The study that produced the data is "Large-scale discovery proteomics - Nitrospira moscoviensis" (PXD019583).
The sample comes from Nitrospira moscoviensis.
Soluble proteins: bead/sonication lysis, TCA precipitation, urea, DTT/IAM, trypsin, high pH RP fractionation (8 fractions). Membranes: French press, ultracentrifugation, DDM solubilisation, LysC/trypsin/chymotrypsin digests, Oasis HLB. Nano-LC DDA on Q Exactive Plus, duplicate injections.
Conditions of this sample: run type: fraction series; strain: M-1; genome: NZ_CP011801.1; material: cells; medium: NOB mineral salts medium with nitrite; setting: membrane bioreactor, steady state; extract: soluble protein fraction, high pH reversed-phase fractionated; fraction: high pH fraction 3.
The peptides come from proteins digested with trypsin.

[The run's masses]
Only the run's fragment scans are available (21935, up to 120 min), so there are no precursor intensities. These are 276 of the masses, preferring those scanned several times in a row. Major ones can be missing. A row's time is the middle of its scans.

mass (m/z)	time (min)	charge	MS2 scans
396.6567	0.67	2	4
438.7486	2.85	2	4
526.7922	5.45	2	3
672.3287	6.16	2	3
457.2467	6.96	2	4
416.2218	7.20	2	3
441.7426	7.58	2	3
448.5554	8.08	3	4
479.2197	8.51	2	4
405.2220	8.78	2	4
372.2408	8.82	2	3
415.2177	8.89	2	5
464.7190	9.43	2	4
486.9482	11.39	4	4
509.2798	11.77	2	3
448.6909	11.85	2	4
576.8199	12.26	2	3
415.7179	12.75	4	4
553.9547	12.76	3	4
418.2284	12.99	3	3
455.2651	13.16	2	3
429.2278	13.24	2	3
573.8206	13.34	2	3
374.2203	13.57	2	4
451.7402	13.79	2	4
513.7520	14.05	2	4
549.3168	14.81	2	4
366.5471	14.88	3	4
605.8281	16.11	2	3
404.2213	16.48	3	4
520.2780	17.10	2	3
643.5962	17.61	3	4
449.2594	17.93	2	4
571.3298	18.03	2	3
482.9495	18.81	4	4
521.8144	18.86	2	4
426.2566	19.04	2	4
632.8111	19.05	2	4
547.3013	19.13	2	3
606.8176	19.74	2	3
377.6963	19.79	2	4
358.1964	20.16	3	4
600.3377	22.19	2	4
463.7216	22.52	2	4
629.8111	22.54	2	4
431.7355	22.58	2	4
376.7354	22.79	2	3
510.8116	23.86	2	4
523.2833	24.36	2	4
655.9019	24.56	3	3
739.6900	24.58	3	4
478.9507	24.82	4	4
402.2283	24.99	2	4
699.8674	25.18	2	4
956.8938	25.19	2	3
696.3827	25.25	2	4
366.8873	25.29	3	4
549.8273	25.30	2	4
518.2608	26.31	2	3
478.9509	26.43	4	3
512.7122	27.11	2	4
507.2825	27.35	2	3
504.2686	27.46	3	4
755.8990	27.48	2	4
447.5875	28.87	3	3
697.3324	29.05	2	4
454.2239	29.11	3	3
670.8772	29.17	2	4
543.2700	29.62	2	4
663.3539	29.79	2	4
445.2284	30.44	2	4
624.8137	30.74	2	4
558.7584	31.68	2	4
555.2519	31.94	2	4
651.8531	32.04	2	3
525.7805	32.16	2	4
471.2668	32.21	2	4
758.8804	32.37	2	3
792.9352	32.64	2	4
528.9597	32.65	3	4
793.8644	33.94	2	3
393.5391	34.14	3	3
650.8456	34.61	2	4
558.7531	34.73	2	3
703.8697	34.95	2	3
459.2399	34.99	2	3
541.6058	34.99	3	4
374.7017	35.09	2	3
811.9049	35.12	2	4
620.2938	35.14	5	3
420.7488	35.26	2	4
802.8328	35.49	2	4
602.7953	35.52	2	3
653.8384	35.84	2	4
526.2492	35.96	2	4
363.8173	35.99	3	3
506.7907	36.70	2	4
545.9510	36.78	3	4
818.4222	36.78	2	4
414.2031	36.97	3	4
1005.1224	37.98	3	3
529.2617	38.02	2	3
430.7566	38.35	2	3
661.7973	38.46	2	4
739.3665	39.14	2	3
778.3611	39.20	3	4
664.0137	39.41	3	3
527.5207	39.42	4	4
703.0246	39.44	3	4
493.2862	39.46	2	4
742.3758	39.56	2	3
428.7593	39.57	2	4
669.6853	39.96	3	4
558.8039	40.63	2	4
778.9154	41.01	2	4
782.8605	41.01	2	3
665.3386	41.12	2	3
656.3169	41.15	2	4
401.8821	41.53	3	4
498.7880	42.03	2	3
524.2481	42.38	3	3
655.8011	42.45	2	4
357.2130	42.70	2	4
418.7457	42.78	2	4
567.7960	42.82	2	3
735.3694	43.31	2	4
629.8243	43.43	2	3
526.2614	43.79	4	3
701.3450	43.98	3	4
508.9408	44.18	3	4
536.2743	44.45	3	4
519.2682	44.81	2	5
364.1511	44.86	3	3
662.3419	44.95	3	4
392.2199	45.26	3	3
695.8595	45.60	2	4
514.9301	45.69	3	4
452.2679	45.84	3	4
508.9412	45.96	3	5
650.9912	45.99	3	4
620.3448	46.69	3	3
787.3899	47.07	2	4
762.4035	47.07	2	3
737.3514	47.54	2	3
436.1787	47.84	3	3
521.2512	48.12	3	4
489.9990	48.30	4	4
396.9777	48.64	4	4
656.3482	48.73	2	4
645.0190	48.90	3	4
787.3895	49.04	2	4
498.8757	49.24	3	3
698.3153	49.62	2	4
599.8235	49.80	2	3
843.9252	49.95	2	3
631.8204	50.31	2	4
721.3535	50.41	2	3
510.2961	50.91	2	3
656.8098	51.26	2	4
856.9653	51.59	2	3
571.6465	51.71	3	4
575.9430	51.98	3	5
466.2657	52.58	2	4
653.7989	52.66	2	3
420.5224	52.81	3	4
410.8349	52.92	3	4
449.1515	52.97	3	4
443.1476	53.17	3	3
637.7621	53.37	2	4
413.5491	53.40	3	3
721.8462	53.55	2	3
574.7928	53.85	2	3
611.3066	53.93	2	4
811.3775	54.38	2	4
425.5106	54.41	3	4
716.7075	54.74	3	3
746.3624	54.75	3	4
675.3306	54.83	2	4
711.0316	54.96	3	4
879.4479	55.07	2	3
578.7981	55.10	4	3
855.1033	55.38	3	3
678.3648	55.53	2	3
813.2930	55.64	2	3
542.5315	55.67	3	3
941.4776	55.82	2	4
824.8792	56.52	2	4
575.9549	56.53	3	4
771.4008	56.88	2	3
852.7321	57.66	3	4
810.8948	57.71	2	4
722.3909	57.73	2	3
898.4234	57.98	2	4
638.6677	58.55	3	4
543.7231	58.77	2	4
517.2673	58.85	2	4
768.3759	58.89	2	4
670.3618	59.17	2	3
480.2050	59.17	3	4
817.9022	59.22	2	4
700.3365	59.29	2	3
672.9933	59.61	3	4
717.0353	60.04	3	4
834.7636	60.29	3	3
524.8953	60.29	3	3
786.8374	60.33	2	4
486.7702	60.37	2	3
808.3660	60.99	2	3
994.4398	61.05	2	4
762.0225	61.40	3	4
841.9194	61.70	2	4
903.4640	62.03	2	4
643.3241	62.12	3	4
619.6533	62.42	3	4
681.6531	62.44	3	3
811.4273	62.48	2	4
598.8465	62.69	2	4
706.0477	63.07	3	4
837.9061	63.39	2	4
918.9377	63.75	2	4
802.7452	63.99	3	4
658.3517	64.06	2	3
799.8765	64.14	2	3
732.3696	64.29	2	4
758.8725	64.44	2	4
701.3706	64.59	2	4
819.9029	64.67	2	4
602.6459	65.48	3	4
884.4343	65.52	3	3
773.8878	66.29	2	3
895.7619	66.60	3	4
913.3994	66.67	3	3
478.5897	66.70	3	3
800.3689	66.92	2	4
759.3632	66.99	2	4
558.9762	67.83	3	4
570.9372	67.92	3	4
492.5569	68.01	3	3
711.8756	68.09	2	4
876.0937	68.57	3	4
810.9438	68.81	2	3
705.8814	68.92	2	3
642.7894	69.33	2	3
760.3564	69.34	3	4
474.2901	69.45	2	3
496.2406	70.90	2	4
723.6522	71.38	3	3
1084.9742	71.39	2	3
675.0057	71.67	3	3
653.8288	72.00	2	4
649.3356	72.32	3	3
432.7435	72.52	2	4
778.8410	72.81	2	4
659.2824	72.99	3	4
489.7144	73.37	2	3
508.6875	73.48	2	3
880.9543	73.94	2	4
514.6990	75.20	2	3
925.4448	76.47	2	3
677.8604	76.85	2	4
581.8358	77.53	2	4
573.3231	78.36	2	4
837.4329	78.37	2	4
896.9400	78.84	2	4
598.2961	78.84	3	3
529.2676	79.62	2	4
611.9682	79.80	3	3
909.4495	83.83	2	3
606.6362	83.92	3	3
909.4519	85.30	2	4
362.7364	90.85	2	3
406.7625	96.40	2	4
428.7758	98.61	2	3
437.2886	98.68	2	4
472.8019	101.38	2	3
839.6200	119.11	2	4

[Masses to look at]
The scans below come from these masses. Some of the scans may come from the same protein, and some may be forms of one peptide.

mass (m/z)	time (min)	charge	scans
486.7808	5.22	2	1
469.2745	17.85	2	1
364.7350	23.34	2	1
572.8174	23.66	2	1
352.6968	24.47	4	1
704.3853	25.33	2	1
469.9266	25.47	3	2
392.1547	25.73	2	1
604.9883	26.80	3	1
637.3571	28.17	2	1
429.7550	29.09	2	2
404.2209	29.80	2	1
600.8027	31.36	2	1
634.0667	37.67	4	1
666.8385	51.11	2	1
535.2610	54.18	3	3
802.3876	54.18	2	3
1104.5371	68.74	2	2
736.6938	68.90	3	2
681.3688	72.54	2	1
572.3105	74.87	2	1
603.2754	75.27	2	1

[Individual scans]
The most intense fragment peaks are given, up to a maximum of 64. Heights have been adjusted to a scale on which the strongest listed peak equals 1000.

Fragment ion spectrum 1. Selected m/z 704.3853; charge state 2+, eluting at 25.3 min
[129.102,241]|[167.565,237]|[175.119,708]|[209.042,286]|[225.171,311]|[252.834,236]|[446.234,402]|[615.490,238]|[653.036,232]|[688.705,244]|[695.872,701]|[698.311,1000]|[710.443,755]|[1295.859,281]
Proposed peptide: RILVIDHDEAAR
ID confidence: 0.90
Source protein: Response regulatory domain-containing protein (NITMOv2_4041, A0A0K2GHK2)
Ions assigned: y1 at 175.119; y4 at 446.234; precursor-NH3^2 at 695.872; y6 at 698.311; b6 at 710.443

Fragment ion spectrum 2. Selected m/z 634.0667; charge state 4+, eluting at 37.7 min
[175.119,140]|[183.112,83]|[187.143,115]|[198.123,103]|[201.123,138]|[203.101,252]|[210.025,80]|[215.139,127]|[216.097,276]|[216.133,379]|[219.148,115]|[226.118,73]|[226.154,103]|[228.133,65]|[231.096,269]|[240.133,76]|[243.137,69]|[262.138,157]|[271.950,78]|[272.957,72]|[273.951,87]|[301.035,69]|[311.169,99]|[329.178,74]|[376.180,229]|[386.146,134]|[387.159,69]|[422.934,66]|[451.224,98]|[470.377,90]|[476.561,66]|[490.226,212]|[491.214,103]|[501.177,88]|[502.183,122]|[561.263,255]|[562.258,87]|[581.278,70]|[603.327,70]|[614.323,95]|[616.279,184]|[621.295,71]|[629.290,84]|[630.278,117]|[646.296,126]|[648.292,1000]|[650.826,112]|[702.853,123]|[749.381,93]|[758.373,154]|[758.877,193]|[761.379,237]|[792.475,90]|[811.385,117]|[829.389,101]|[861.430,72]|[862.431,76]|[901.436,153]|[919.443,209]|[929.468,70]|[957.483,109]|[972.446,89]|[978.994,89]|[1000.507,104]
Proposed peptide: no confident match

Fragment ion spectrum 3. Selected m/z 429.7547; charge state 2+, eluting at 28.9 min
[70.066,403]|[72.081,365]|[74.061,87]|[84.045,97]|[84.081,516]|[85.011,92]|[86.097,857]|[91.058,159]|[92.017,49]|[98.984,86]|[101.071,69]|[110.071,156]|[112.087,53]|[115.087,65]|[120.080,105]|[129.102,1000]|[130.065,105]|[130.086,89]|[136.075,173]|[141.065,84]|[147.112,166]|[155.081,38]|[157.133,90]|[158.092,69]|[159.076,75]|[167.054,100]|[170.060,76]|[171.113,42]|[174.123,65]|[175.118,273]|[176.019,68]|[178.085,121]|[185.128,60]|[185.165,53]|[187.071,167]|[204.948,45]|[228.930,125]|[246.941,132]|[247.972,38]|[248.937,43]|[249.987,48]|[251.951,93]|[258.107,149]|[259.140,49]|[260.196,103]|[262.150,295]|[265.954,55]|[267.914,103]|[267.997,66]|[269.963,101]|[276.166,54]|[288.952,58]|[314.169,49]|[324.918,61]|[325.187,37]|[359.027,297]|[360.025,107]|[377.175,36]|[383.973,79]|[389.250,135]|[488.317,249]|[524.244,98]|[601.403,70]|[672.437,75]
Proposed peptide: ADALVITR
ID confidence: 0.99
Source protein: Tetraacyldisaccharide 4'-kinase (lpxK, A0A0K2GG44)
Ions assigned: V immonium at 72.081; T immonium at 74.061; L/I immonium at 86.097; R-NH3 immonium at 112.087; y1-NH3 at 158.092; a2 at 159.076; y1 at 175.118; b2 at 187.071; b3 at 258.107; y2-NH3 at 259.140; y2 at 276.166; y3 at 389.250; y4 at 488.317; y5 at 601.403; y6 at 672.437

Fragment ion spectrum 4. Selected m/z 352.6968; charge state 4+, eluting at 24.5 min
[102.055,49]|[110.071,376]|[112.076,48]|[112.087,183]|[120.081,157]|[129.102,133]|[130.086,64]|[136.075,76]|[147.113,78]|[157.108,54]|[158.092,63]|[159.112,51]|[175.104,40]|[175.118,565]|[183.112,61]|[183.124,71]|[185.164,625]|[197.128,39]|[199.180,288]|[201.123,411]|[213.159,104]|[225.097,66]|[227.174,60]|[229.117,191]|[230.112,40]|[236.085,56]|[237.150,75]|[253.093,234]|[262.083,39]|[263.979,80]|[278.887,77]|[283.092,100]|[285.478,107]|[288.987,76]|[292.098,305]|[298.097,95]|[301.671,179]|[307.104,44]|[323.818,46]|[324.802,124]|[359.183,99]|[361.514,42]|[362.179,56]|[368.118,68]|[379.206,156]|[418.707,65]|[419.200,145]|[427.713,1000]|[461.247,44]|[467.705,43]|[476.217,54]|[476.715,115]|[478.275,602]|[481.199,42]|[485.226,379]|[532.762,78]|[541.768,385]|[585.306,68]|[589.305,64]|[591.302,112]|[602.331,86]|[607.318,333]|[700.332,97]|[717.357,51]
Proposed peptide: ILVIDHDEAARR
ID confidence: 0.99
Source protein: Response regulatory domain-containing protein (NITMOv2_4041, A0A0K2GHK2)
Ions assigned: E immonium at 102.055; H immonium at 110.071; R-NH3 immonium at 112.087; y1-H2O at 157.108; y1-NH3 at 158.092; y1 at 175.118; LV-CO internal at 185.164; a2 at 199.180; ID-CO internal at 201.123; LV internal at 213.159; DH-CO internal at 225.097; b2 at 227.174; ID internal at 229.117; y4^2 at 237.150; DH internal at 253.093; y7^3 at 285.478; y5^2 at 301.671; y8^3 at 323.818; y6^2 at 359.183; y9^3 at 361.514; DHD internal at 368.118; y7-H2O^2 at 418.707; y7-NH3^2 at 419.200; y7^2 at 427.713; y8-H2O^2 at 476.217; y8-NH3^2 at 476.715; IDHD internal at 481.199; y8^2 at 485.226; y9-H2O^2 at 532.762; y9^2 at 541.768; y5-NH3 at 585.306; y10^2 at 591.302; y5 at 602.331; y6-NH3 at 700.332; y6 at 717.357

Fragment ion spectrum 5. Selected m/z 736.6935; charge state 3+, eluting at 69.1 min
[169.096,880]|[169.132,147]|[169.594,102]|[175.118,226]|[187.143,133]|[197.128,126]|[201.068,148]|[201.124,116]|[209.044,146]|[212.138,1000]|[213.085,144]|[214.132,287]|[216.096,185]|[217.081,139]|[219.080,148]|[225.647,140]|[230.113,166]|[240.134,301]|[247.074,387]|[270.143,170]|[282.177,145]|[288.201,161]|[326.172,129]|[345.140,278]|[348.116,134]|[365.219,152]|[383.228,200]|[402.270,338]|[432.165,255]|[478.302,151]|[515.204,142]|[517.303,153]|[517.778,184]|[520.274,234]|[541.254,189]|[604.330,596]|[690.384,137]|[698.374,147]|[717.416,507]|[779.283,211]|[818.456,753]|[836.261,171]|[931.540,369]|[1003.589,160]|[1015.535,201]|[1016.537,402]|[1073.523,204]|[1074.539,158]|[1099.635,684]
Proposed peptide: MDTTNTDTQTPAITLSDAALK
ID confidence: 0.99
Source protein: FeS cluster assembly protein (iscA, A0A0K2GJ83)
Ions assigned: a2 at 219.080; b2 at 247.074; TPA internal at 270.143; DTQ internal at 345.140; b3 at 348.116; TPAI internal at 383.228; y4 at 402.270; y5 at 517.303; y6 at 604.330; y7 at 717.416; b7 at 779.283; y8 at 818.456; y9 at 931.540; y11 at 1099.635

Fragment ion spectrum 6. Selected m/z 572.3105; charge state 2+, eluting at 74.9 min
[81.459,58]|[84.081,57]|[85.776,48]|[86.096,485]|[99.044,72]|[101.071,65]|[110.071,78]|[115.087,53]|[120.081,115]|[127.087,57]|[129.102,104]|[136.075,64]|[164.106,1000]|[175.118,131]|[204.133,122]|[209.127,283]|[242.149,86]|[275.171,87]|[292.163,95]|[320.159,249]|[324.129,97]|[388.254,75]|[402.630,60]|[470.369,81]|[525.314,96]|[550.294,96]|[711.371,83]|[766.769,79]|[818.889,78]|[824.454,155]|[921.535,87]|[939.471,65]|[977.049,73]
Proposed peptide: no reliable match

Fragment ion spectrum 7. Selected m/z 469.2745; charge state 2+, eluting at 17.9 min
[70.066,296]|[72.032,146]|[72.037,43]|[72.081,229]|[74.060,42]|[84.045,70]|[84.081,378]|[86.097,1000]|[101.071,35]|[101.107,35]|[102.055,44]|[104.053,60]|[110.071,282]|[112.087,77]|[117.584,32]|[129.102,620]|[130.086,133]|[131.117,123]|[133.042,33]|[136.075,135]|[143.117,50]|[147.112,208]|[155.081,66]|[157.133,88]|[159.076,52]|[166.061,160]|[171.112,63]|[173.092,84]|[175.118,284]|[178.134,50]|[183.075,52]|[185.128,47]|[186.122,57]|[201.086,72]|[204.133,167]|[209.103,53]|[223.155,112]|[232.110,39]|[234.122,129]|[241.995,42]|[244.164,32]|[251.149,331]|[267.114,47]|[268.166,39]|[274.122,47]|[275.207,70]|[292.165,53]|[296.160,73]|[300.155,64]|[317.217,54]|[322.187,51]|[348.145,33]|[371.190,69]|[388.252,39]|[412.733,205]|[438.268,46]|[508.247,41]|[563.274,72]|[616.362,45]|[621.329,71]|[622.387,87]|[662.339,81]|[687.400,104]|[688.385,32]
Proposed peptide: LHAVEALGK
ID confidence: 0.99
Source protein: HEAT repeat domain-containing protein (NITMOv2_4498, A0A0K2GJS3)
Ions assigned: V immonium at 72.081; E-H2O immonium at 84.045; K-NH3 immonium at 84.081; L/I immonium at 86.097; K immonium at 101.107; E immonium at 102.055; H immonium at 110.071; y1-H2O at 129.102; y1-NH3 at 130.086; AV-CO internal at 143.117; y1 at 147.112; AL-CO internal at 157.133; AV internal at 171.112; EA-CO internal at 173.092; EA-H2O internal at 183.075; AL internal at 185.128; y2-H2O at 186.122; EA internal at 201.086; y2 at 204.133; HA internal at 209.103; a2 at 223.155; b2 at 251.149; AVE internal at 300.155; y3 at 317.217; b3 at 322.187; AVEA internal at 371.190; y4 at 388.252; y8^2 at 412.733; y6 at 616.362; b6 at 621.329; y7 at 687.400

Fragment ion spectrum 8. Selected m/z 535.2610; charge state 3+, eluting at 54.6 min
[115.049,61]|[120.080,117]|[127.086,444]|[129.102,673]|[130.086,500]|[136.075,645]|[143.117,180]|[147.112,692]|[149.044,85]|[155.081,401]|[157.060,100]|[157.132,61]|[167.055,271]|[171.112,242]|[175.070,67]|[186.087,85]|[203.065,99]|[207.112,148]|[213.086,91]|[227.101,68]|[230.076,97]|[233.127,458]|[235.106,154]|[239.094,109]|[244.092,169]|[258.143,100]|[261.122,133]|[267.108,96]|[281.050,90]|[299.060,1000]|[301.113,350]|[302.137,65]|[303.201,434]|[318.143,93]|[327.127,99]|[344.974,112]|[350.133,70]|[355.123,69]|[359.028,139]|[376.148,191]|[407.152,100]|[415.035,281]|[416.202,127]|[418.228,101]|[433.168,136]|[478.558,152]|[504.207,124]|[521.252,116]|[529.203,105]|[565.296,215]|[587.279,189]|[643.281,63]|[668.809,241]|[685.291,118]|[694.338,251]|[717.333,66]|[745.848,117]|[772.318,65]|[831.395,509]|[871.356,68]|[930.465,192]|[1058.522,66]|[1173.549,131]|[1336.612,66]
Proposed peptide: IGPYDQVHEFDGVK
ID confidence: 0.99
Source protein: FeS cluster assembly protein (iscA, A0A0K2GJ83)
Ions assigned: F immonium at 120.080; GP-CO internal at 127.086; y1-H2O at 129.102; y1-NH3 at 130.086; Y immonium at 136.075; a2 at 143.117; y1 at 147.112; GP internal at 155.081; b2 at 171.112; PY-CO internal at 233.127; DQ internal at 244.092; PY internal at 261.122; HE internal at 267.108; y3 at 303.201; GPY internal at 318.143; PYD internal at 376.148; YDQ internal at 407.152; y7^2 at 416.202; y4 at 418.228; GPYD internal at 433.168; y12^3 at 478.558; PYDQ internal at 504.207; y9-NH3^2 at 521.252; HEFD internal at 529.203; y5 at 565.296; y10^2 at 587.279; y11^2 at 668.809; y6 at 694.338; y12^2 at 717.333; y13^2 at 745.848; y7 at 831.395; y8 at 930.465; y9 at 1058.522; y10 at 1173.549; y11 at 1336.612

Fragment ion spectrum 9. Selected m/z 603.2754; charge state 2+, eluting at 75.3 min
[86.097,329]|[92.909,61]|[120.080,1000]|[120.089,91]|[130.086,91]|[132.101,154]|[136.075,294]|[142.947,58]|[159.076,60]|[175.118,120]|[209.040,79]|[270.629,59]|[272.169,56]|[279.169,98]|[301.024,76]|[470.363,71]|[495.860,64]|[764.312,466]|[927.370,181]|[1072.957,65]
Proposed peptide: TERDFDYFL
ID confidence: 0.90
Source protein: Alpha-1,4-glucan:maltose-1-phosphate maltosyltransferase (glgE, A0A0K2GI06)
Ions assigned: L/I immonium at 86.097; F immonium at 120.080; y1 at 132.101; Y immonium at 136.075; y2 at 279.169; b6 at 764.312; b7 at 927.370

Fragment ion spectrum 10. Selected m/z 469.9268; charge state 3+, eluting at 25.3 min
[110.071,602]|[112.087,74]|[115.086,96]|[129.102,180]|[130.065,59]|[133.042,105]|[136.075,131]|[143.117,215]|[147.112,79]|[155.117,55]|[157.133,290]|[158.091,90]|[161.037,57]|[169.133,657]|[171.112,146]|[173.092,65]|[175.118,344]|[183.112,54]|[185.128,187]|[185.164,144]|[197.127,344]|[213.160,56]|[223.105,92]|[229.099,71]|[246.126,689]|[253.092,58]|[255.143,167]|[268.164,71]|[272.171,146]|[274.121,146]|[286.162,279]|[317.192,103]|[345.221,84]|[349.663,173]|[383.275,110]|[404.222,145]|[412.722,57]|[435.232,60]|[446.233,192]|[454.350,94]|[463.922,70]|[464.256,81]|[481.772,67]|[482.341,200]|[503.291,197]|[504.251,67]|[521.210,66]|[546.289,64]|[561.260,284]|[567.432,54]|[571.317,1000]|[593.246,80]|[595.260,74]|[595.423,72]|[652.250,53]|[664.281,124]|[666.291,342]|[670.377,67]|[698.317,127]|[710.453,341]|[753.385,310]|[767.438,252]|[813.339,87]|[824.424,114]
Same neutral mass as scan 1, at another charge and at about the same time. Recurring here: scan 1's b6, y1, y4 and y6.
Proposed peptide: RILVIDHDEAAR
ID confidence: 0.99
Source protein: Response regulatory domain-containing protein (NITMOv2_4041, A0A0K2GHK2)
Ions assigned: H immonium at 110.071; R-NH3 immonium at 112.087; y1-NH3 at 158.091; y1 at 175.118; y3 at 317.192; y6^2 at 349.663; b3 at 383.275; y4 at 446.233; a4 at 454.350; precursor-H2O^3 at 463.922; precursor-H2O^3+i at 464.256; b8^2 at 481.772; b4 at 482.341; y9-H2O^2 at 504.251; b9^2 at 546.289; y5 at 561.260; a5 at 567.432; b5 at 595.423; y6 at 698.317; b6 at 710.453; y7 at 813.339
Further peaks fit a co-eluting peptide: LASYVTAGR [z=2] - b2 at 185.128; y4 at 404.222; y5 at 503.291; y7 at 753.385; y8 at 824.424

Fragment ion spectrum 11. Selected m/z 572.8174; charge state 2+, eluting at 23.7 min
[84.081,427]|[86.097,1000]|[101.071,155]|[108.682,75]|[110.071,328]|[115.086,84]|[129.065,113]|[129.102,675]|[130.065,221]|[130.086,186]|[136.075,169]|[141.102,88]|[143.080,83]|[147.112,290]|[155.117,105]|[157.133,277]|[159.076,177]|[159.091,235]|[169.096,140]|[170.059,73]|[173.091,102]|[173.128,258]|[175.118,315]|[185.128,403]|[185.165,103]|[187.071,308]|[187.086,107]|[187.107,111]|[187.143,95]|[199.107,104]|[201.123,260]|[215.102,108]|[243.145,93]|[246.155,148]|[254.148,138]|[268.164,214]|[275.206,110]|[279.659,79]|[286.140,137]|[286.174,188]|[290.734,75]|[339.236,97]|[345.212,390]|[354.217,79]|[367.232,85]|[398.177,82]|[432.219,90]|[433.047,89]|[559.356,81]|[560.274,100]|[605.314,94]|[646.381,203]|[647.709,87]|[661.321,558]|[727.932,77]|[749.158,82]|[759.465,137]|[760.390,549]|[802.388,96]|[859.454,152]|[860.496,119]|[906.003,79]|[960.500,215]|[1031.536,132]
Proposed peptide: IATVVTQGEAR
ID confidence: 0.99
Source protein: Tetraacyldisaccharide 4'-kinase (lpxK, A0A0K2GG44)
Ions assigned: L/I immonium at 86.097; Q immonium at 101.071; a2 at 157.133; y1 at 175.118; b2 at 185.128; y2 at 246.155; b3-H2O at 268.164; b3 at 286.174; b4-H2O at 367.232; y4 at 432.219; y5 at 560.274; y6 at 661.321; y7 at 760.390; y8 at 859.454; y9 at 960.500; y10 at 1031.536

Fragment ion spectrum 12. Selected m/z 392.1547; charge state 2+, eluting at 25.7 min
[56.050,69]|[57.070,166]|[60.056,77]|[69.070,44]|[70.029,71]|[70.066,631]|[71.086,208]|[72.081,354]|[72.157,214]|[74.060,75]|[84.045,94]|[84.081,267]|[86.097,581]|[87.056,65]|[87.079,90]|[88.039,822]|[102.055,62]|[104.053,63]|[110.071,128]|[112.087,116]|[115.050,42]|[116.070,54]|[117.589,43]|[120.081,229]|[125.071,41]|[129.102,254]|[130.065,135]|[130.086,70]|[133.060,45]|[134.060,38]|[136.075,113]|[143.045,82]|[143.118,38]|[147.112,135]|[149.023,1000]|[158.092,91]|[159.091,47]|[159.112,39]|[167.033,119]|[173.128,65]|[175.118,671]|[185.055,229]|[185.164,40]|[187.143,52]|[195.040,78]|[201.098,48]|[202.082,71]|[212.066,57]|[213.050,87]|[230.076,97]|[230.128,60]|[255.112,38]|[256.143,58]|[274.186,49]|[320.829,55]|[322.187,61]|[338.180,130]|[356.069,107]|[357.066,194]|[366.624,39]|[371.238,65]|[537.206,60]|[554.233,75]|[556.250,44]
Proposed peptide: unassigned

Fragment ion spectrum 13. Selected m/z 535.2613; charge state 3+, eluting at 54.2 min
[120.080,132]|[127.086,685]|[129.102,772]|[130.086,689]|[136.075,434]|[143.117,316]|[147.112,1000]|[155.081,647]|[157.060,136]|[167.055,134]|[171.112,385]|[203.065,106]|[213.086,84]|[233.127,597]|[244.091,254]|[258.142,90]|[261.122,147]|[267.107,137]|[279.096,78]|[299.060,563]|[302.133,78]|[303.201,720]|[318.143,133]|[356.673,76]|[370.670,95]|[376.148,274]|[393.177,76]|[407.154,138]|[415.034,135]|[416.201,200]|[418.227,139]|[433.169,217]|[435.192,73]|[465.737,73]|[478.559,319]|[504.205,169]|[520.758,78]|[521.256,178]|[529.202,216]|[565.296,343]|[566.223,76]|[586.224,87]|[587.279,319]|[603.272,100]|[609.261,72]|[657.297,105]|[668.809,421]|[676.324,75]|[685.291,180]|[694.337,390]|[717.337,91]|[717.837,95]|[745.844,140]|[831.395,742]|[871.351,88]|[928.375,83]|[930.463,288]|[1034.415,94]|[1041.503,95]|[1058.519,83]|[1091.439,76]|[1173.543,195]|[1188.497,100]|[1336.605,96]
Same precursor as scan 8 and at about the same time. Shared peaks include scan 8's y9, y10, y10^2, y11, y11^2, y12^2, y12^3 and y13^2.
Proposed peptide: IGPYDQVHEFDGVK
ID confidence: 0.99
Source protein: FeS cluster assembly protein (iscA, A0A0K2GJ83)
Ions assigned: F immonium at 120.080; GP-CO internal at 127.086; y1-H2O at 129.102; y1-NH3 at 130.086; Y immonium at 136.075; a2 at 143.117; y1 at 147.112; GP internal at 155.081; b2 at 171.112; PY-CO internal at 233.127; DQ internal at 244.091; PY internal at 261.122; HE internal at 267.107; YD internal at 279.096; y3 at 303.201; GPY internal at 318.143; PYD internal at 376.148; YDQ internal at 407.154; y7^2 at 416.201; y4 at 418.227; GPYD internal at 433.169; y8^2 at 465.737; y12^3 at 478.559; PYDQ internal at 504.205; y9-H2O^2 at 520.758; y9-NH3^2 at 521.256; HEFD internal at 529.202; y5 at 565.296; y10^2 at 587.279; PYDQV internal at 603.272; y11^2 at 668.809; y6-H2O at 676.324; y6 at 694.337; y12^2 at 717.337; y12^2+i at 717.837; y13^2 at 745.844; y7 at 831.395; y8 at 930.463; y9-NH3 at 1041.503; y9 at 1058.519; y10 at 1173.543; y11 at 1336.605

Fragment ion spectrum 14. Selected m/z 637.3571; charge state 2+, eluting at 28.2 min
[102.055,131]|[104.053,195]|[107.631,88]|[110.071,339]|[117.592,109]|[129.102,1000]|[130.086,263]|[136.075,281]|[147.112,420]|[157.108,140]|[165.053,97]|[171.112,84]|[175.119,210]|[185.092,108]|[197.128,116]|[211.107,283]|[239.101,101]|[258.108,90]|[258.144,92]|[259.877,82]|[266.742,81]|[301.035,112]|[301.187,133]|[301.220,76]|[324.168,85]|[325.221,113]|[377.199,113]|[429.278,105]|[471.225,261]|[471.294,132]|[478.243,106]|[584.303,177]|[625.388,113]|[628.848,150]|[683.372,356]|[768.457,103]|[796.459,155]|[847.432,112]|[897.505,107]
Proposed peptide: RAGADLVLTTEK
ID confidence: 0.90
Source protein: Tetraacyldisaccharide 4'-kinase (lpxK, A0A0K2GG44)
Ions assigned: E immonium at 102.055; y1-H2O at 129.102; y1-NH3 at 130.086; y1 at 147.112; y2-H2O at 258.144; y3 at 377.199; b5 at 471.225; y4 at 478.243; b6 at 584.303; b7 at 683.372; b8 at 796.459; b9 at 897.505

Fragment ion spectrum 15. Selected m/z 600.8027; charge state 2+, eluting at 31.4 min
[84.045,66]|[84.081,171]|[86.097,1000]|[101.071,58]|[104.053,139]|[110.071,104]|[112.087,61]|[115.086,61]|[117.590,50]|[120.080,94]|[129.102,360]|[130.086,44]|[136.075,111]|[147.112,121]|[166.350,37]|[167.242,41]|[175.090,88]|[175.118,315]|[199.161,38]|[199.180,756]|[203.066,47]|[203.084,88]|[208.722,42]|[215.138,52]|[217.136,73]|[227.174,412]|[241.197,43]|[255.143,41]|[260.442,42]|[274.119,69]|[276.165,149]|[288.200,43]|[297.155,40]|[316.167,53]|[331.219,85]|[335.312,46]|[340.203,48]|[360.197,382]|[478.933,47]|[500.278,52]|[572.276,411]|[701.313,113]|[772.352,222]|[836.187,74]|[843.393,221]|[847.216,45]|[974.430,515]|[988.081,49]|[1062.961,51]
Proposed peptide: IIMAAEPDGQR
ID confidence: 0.99
Source protein: Putative 4'-phosphopantetheinyl transferase HetI (NITMOv2_2460, A0A0K2GD50)
Ions assigned: E-H2O immonium at 84.045; L/I immonium at 86.097; Q immonium at 101.071; M immonium at 104.053; R-NH3 immonium at 112.087; MA-CO internal at 175.090; y1 at 175.118; a2 at 199.180; MA internal at 203.084; b2 at 227.174; MAA internal at 274.119; IMA internal at 316.167; b3-H2O at 340.203; y3 at 360.197; y5 at 572.276; y6 at 701.313; y7 at 772.352; y8 at 843.393; y9 at 974.430

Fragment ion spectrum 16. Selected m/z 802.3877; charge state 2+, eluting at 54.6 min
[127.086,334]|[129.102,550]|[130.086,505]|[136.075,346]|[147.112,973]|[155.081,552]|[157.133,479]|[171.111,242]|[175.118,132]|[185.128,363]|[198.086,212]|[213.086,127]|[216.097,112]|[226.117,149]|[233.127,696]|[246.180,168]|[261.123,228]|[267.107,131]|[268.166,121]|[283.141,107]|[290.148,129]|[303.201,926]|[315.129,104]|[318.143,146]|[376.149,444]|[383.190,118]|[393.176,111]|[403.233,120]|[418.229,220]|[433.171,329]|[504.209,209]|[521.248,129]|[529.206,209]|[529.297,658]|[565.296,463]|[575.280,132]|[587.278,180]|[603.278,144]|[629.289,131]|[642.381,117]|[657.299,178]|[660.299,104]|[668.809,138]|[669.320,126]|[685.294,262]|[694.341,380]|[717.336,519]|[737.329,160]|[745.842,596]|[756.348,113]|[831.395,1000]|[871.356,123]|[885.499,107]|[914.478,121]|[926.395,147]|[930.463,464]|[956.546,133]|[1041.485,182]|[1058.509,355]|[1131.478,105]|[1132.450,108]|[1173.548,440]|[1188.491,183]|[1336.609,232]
The same neutral mass as scan 8, at another charge and at about the same time. Recurring here: that scan's y7, y8, y10, y10^2, y11, y11^2, y12^2 and y13^2.
Proposed peptide: IGPYDQVHEFDGVK
ID confidence: 0.99
Source protein: FeS cluster assembly protein (iscA, A0A0K2GJ83)
Ions assigned: GP-CO internal at 127.086; y1-H2O at 129.102; y1-NH3 at 130.086; Y immonium at 136.075; y1 at 147.112; GP internal at 155.081; b2 at 171.111; PY-CO internal at 233.127; y2 at 246.180; PY internal at 261.123; HE internal at 267.107; b3 at 268.166; y3 at 303.201; GPY internal at 318.143; PYD internal at 376.149; y4 at 418.229; GPYD internal at 433.171; PYDQ internal at 504.209; y9-NH3^2 at 521.248; HEFD internal at 529.206; y5 at 565.296; y10^2 at 587.278; PYDQV internal at 603.278; y11-NH3^2 at 660.299; y11^2 at 668.809; y6 at 694.341; y12^2 at 717.336; y13-NH3^2 at 737.329; y13^2 at 745.842; b7-NH3 at 756.348; y7 at 831.395; y8 at 930.463; y10 at 1173.548; y11 at 1336.609

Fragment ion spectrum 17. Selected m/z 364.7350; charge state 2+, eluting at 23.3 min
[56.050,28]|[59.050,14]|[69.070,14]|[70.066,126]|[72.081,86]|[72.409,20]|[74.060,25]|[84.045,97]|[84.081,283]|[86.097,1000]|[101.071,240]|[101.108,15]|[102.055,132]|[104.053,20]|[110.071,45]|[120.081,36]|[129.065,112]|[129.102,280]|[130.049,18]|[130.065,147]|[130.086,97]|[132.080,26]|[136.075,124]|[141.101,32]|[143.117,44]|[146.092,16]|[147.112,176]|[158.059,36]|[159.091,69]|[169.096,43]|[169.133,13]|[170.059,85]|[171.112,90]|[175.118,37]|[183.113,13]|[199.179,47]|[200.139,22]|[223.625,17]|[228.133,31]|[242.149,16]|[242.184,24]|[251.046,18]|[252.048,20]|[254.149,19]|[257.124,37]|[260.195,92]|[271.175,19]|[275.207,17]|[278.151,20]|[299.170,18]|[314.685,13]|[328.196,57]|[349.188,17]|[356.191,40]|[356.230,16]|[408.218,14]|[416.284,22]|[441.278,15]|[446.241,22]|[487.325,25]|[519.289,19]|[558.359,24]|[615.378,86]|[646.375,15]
Proposed peptide: LGAAGVLK
ID confidence: 0.99
Source protein: Anthranilate phosphoribosyltransferase (trpD, A0A0K2G7C8)
Ions assigned: V immonium at 72.081; K-NH3 immonium at 84.081; L/I immonium at 86.097; GA-CO internal at 101.071; K immonium at 101.108; GA internal at 129.065; y1-H2O at 129.102; y1-NH3 at 130.086; a2 at 143.117; y1 at 147.112; b2 at 171.112; AGV internal at 228.133; b3 at 242.149; y2-H2O at 242.184; GAAG internal at 257.124; y2 at 260.195; AAGV internal at 299.170; y4 at 416.284; y5 at 487.325; y6 at 558.359; y7 at 615.378
Further peaks fit a co-eluting peptide: KGLGYEPAMK [z=3] - y2 at 278.151; y3 at 349.188; b4 at 356.230; y4 at 446.241; b5 at 519.289

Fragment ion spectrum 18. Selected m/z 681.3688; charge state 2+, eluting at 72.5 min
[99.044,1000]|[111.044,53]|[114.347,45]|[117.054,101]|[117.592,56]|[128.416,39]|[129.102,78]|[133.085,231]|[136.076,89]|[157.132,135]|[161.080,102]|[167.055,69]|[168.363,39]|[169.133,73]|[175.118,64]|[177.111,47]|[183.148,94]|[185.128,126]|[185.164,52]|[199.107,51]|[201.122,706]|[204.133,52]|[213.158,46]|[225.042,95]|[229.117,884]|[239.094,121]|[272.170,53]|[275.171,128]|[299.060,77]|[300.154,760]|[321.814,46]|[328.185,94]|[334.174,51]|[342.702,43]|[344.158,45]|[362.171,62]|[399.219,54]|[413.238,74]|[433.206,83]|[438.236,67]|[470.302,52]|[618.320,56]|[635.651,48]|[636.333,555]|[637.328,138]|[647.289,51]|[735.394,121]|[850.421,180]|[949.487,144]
Proposed peptide: DLALVDVPTYAGK
ID confidence: 0.99
Source protein: Anthranilate phosphoribosyltransferase (trpD, A0A0K2G7C8)
Ions assigned: y1-H2O at 129.102; Y immonium at 136.076; LA-CO internal at 157.132; LA internal at 185.128; LV-CO internal at 185.164; PT internal at 199.107; a2 at 201.122; y2 at 204.133; LV internal at 213.158; b2 at 229.117; y3 at 275.171; b3 at 300.154; LVD internal at 328.185; PTY-H2O internal at 344.158; PTY internal at 362.171; ALVD internal at 399.219; b4 at 413.238; PTYA internal at 433.206; y4 at 438.236; y6-H2O at 618.320; y6 at 636.333; y7 at 735.394; y8 at 850.421; y9 at 949.487

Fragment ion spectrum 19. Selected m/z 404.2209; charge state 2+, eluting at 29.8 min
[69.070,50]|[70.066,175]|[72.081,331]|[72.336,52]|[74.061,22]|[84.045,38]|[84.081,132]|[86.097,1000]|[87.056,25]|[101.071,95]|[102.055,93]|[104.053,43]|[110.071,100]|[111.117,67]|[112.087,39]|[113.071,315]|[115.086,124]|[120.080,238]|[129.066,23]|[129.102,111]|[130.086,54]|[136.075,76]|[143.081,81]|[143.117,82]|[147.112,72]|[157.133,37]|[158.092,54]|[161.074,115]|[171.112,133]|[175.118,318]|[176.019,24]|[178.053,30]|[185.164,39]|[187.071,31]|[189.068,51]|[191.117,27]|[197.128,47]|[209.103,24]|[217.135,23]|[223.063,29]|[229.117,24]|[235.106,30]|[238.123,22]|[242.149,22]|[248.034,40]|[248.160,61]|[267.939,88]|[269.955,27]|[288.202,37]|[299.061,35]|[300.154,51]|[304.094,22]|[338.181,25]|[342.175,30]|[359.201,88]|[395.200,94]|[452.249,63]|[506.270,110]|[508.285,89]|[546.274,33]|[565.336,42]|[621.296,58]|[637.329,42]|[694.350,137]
Proposed peptide: LGELGYR
ID confidence: 0.99
Source protein: Uncharacterized protein (NITMOv2_2506, A0A0K2GDK2)
Ions assigned: E-H2O immonium at 84.045; L/I immonium at 86.097; E immonium at 102.055; R-NH3 immonium at 112.087; Y immonium at 136.075; a2 at 143.117; y1-NH3 at 158.092; b2 at 171.112; y1 at 175.118; b3 at 300.154; y2 at 338.181; y3 at 395.200; b5-H2O at 452.249; y4 at 508.285; y5 at 637.329; y6 at 694.350

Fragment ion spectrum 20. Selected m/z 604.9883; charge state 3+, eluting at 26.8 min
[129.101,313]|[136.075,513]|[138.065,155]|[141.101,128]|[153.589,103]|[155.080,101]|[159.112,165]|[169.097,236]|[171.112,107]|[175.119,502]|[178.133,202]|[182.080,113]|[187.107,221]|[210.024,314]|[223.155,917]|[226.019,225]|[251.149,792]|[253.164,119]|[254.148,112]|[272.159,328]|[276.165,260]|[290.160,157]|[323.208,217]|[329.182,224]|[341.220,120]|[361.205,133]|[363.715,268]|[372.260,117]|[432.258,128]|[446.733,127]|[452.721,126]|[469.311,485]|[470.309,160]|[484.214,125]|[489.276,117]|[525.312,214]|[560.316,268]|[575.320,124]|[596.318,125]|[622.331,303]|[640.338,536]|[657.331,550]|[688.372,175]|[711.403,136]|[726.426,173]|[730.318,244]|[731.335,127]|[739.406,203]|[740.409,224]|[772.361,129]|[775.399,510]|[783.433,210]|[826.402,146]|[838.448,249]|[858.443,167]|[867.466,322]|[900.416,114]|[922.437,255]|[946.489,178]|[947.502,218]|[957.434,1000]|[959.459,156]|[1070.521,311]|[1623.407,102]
Proposed peptide: IRPDGTVQYAENPPKK
ID confidence: 0.90
Source protein: Alpha-1,4-glucan:maltose-1-phosphate maltosyltransferase (glgE, A0A0K2GI06)
Ions assigned: y1-H2O at 129.101; Y immonium at 136.075; b3-H2O^2 at 175.119; b2-NH3 at 253.164; PPK internal at 323.208; TVQ internal at 329.182; b7-H2O^2 at 361.205; y3 at 372.260; y4 at 469.311; b6-H2O at 622.331; b6 at 640.338; b7 at 739.406; y7 at 783.433; b8 at 867.466; y8 at 946.489
Further peaks fit a co-eluting peptide: HLGQDGVYYR [z=2] - b2 at 251.149; y5 at 657.331; y6 at 772.361; y7 at 900.416; y8 at 957.434; y9 at 1070.521

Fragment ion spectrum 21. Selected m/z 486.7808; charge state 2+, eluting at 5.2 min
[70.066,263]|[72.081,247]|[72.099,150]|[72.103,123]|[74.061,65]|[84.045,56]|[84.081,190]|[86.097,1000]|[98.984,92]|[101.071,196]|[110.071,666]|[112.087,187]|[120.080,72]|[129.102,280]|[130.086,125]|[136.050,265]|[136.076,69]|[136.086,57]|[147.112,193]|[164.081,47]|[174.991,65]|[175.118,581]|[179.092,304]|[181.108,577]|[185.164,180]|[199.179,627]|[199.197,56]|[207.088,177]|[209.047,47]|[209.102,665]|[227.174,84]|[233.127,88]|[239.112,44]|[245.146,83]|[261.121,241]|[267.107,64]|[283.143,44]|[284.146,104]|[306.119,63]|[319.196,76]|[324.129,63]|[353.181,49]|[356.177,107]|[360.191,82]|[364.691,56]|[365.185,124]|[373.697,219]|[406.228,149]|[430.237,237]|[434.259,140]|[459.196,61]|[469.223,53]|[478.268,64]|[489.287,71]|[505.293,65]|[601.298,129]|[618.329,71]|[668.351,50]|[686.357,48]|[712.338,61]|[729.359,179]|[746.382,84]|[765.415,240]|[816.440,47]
Proposed peptide: LIQETGRR
ID confidence: 0.98
Source protein: Alpha-1,4-glucan:maltose-1-phosphate maltosyltransferase (glgE, A0A0K2GI06)
Ions assigned: T immonium at 74.061; E-H2O immonium at 84.045; L/I immonium at 86.097; Q immonium at 101.071; R-NH3 immonium at 112.087; y1 at 175.118; a2 at 199.179; b2 at 227.174; y4^2 at 245.146; y6-H2O^2 at 364.691; y6-NH3^2 at 365.185; y6^2 at 373.697; y7^2 at 430.237; precursor-NH3^2 at 478.268; y4 at 489.287; y5-NH3 at 601.298; y5 at 618.329; y6-NH3 at 729.359; y6 at 746.382
Further peaks fit a co-eluting peptide: HAPYVSTAK [z=2] - y1 at 147.112; b2 at 209.102; y3 at 319.196; y4 at 406.228; y5 at 505.293; y7 at 765.415

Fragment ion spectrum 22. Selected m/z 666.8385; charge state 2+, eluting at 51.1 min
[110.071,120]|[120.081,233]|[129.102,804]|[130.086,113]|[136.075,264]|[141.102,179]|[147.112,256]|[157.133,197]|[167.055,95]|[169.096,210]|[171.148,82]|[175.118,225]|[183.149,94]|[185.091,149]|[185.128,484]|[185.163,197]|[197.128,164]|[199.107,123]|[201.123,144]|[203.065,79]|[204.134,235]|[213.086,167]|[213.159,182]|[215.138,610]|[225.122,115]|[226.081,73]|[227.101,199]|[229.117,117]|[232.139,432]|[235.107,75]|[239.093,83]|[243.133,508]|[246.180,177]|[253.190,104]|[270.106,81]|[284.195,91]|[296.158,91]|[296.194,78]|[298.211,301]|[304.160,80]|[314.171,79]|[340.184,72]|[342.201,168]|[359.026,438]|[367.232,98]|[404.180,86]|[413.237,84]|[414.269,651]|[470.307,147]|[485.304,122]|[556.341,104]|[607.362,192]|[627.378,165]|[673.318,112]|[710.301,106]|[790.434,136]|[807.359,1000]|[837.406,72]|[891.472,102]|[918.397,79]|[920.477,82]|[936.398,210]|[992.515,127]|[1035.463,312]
Proposed peptide: LAIVEPYAEDGR
ID confidence: 0.99
Source protein: Ribosome hibernation promoting factor (NITMOv2_1239, A0A0K2GAN6)
Ions assigned: Y immonium at 136.075; a2 at 157.133; y1 at 175.118; b2 at 185.128; y2 at 232.139; AIV internal at 284.195; b3 at 298.211; y7^2 at 404.180; AIVE internal at 413.237; y6 at 710.301; y7 at 807.359; y8-H2O at 918.397; y8 at 936.398; y9 at 1035.463
Further peaks fit a co-eluting peptide: ELVTTYAAAPIGK [z=2] - y1 at 147.112; y2 at 204.134; b2 at 243.133; b3 at 342.201; y4 at 414.269; y5 at 485.304; y6 at 556.341; y7 at 627.378

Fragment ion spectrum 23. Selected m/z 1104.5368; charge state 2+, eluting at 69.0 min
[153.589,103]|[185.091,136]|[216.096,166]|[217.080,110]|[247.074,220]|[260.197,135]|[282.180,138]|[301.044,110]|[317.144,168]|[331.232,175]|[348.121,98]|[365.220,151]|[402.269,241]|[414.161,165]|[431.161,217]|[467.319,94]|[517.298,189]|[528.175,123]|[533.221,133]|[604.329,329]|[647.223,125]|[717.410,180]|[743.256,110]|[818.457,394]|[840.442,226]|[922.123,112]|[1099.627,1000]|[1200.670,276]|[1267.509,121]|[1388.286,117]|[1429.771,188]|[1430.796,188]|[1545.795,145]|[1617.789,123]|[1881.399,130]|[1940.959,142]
Same neutral mass as scan 5, in a different charge state and at about the same time. Shared peaks include scan 5's b2, b3, y4, y5, y6, y7, y8 and y11.
Proposed peptide: MDTTNTDTQTPAITLSDAALK
ID confidence: 0.99
Source protein: FeS cluster assembly protein (iscA, A0A0K2GJ83)
Ions assigned: TN internal at 216.096; DT internal at 217.080; b2 at 247.074; y2 at 260.197; PAI internal at 282.180; TTN internal at 317.144; y3 at 331.232; b3 at 348.121; y4 at 402.269; b4-H2O at 431.161; y5 at 517.298; y6 at 604.329; b6-NH3 at 647.223; y7 at 717.410; y8 at 818.457; y11 at 1099.627; y12 at 1200.670; y14 at 1429.771

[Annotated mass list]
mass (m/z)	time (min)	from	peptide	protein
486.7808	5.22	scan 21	LIQETGRR	glgE
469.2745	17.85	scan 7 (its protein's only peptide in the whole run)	LHAVEALGK	HEAT repeat domain-containing protein (A0A0K2GJS3) (rests on one peptide)
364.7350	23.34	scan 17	LGAAGVLK	trpD
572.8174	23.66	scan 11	IATVVTQGEAR	lpxK
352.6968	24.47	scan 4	ILVIDHDEAARR	Response regulatory domain-containing protein (A0A0K2GHK2)
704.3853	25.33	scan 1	RILVIDHDEAAR	Response regulatory domain-containing protein (A0A0K2GHK2)
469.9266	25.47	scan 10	RILVIDHDEAAR	Response regulatory domain-containing protein (A0A0K2GHK2)
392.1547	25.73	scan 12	unassigned	-
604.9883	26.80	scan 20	IRPDGTVQYAENPPKK	glgE
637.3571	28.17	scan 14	RAGADLVLTTEK	lpxK
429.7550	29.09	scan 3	ADALVITR	lpxK
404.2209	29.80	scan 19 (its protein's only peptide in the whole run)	LGELGYR	Uncharacterized protein (A0A0K2GDK2) (rests on one peptide)
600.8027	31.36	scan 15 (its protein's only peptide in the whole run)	IIMAAEPDGQR	Putative 4'-phosphopantetheinyl transferase HetI (A0A0K2GD50) (rests on one peptide)
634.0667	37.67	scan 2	unassigned	-
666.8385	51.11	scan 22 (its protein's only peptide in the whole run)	LAIVEPYAEDGR	Ribosome hibernation promoting factor (A0A0K2GAN6) (rests on one peptide)
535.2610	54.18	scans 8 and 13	IGPYDQVHEFDGVK	iscA
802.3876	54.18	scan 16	IGPYDQVHEFDGVK	iscA
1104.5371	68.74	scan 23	MDTTNTDTQTPAITLSDAALK	iscA
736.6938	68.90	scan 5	MDTTNTDTQTPAITLSDAALK	iscA
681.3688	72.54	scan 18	DLALVDVPTYAGK	trpD
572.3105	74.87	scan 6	unassigned	-
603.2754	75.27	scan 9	TERDFDYFL	glgE

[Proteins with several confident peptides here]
- Scans 1, 4 and 10: 2 peptides of Response regulatory domain-containing protein (NITMOv2_4041, A0A0K2GHK2). These scans cover residues 59-71 of its 183 residues.
- Scans 3, 11 and 14: 3 peptides of Tetraacyldisaccharide 4'-kinase (lpxK, A0A0K2GG44). These scans cover residues 193-200, 302-313 and 333-343 of its 354 residues.
- Scans 5, 8, 13, 16 and 23: 2 peptides of FeS cluster assembly protein (iscA, A0A0K2GJ83). These scans cover residues 1-21 and 59-72 of its 118 residues.
- Scans 9, 20 and 21: 3 peptides of Alpha-1,4-glucan:maltose-1-phosphate maltosyltransferase (glgE, A0A0K2GI06). These scans cover residues 125-132, 328-343 and 656-664 of its 664 residues.
- Scans 17 and 18: 2 peptides of Anthranilate phosphoribosyltransferase (trpD, A0A0K2G7C8). These scans cover residues 78-90 and 123-130 of its 346 residues.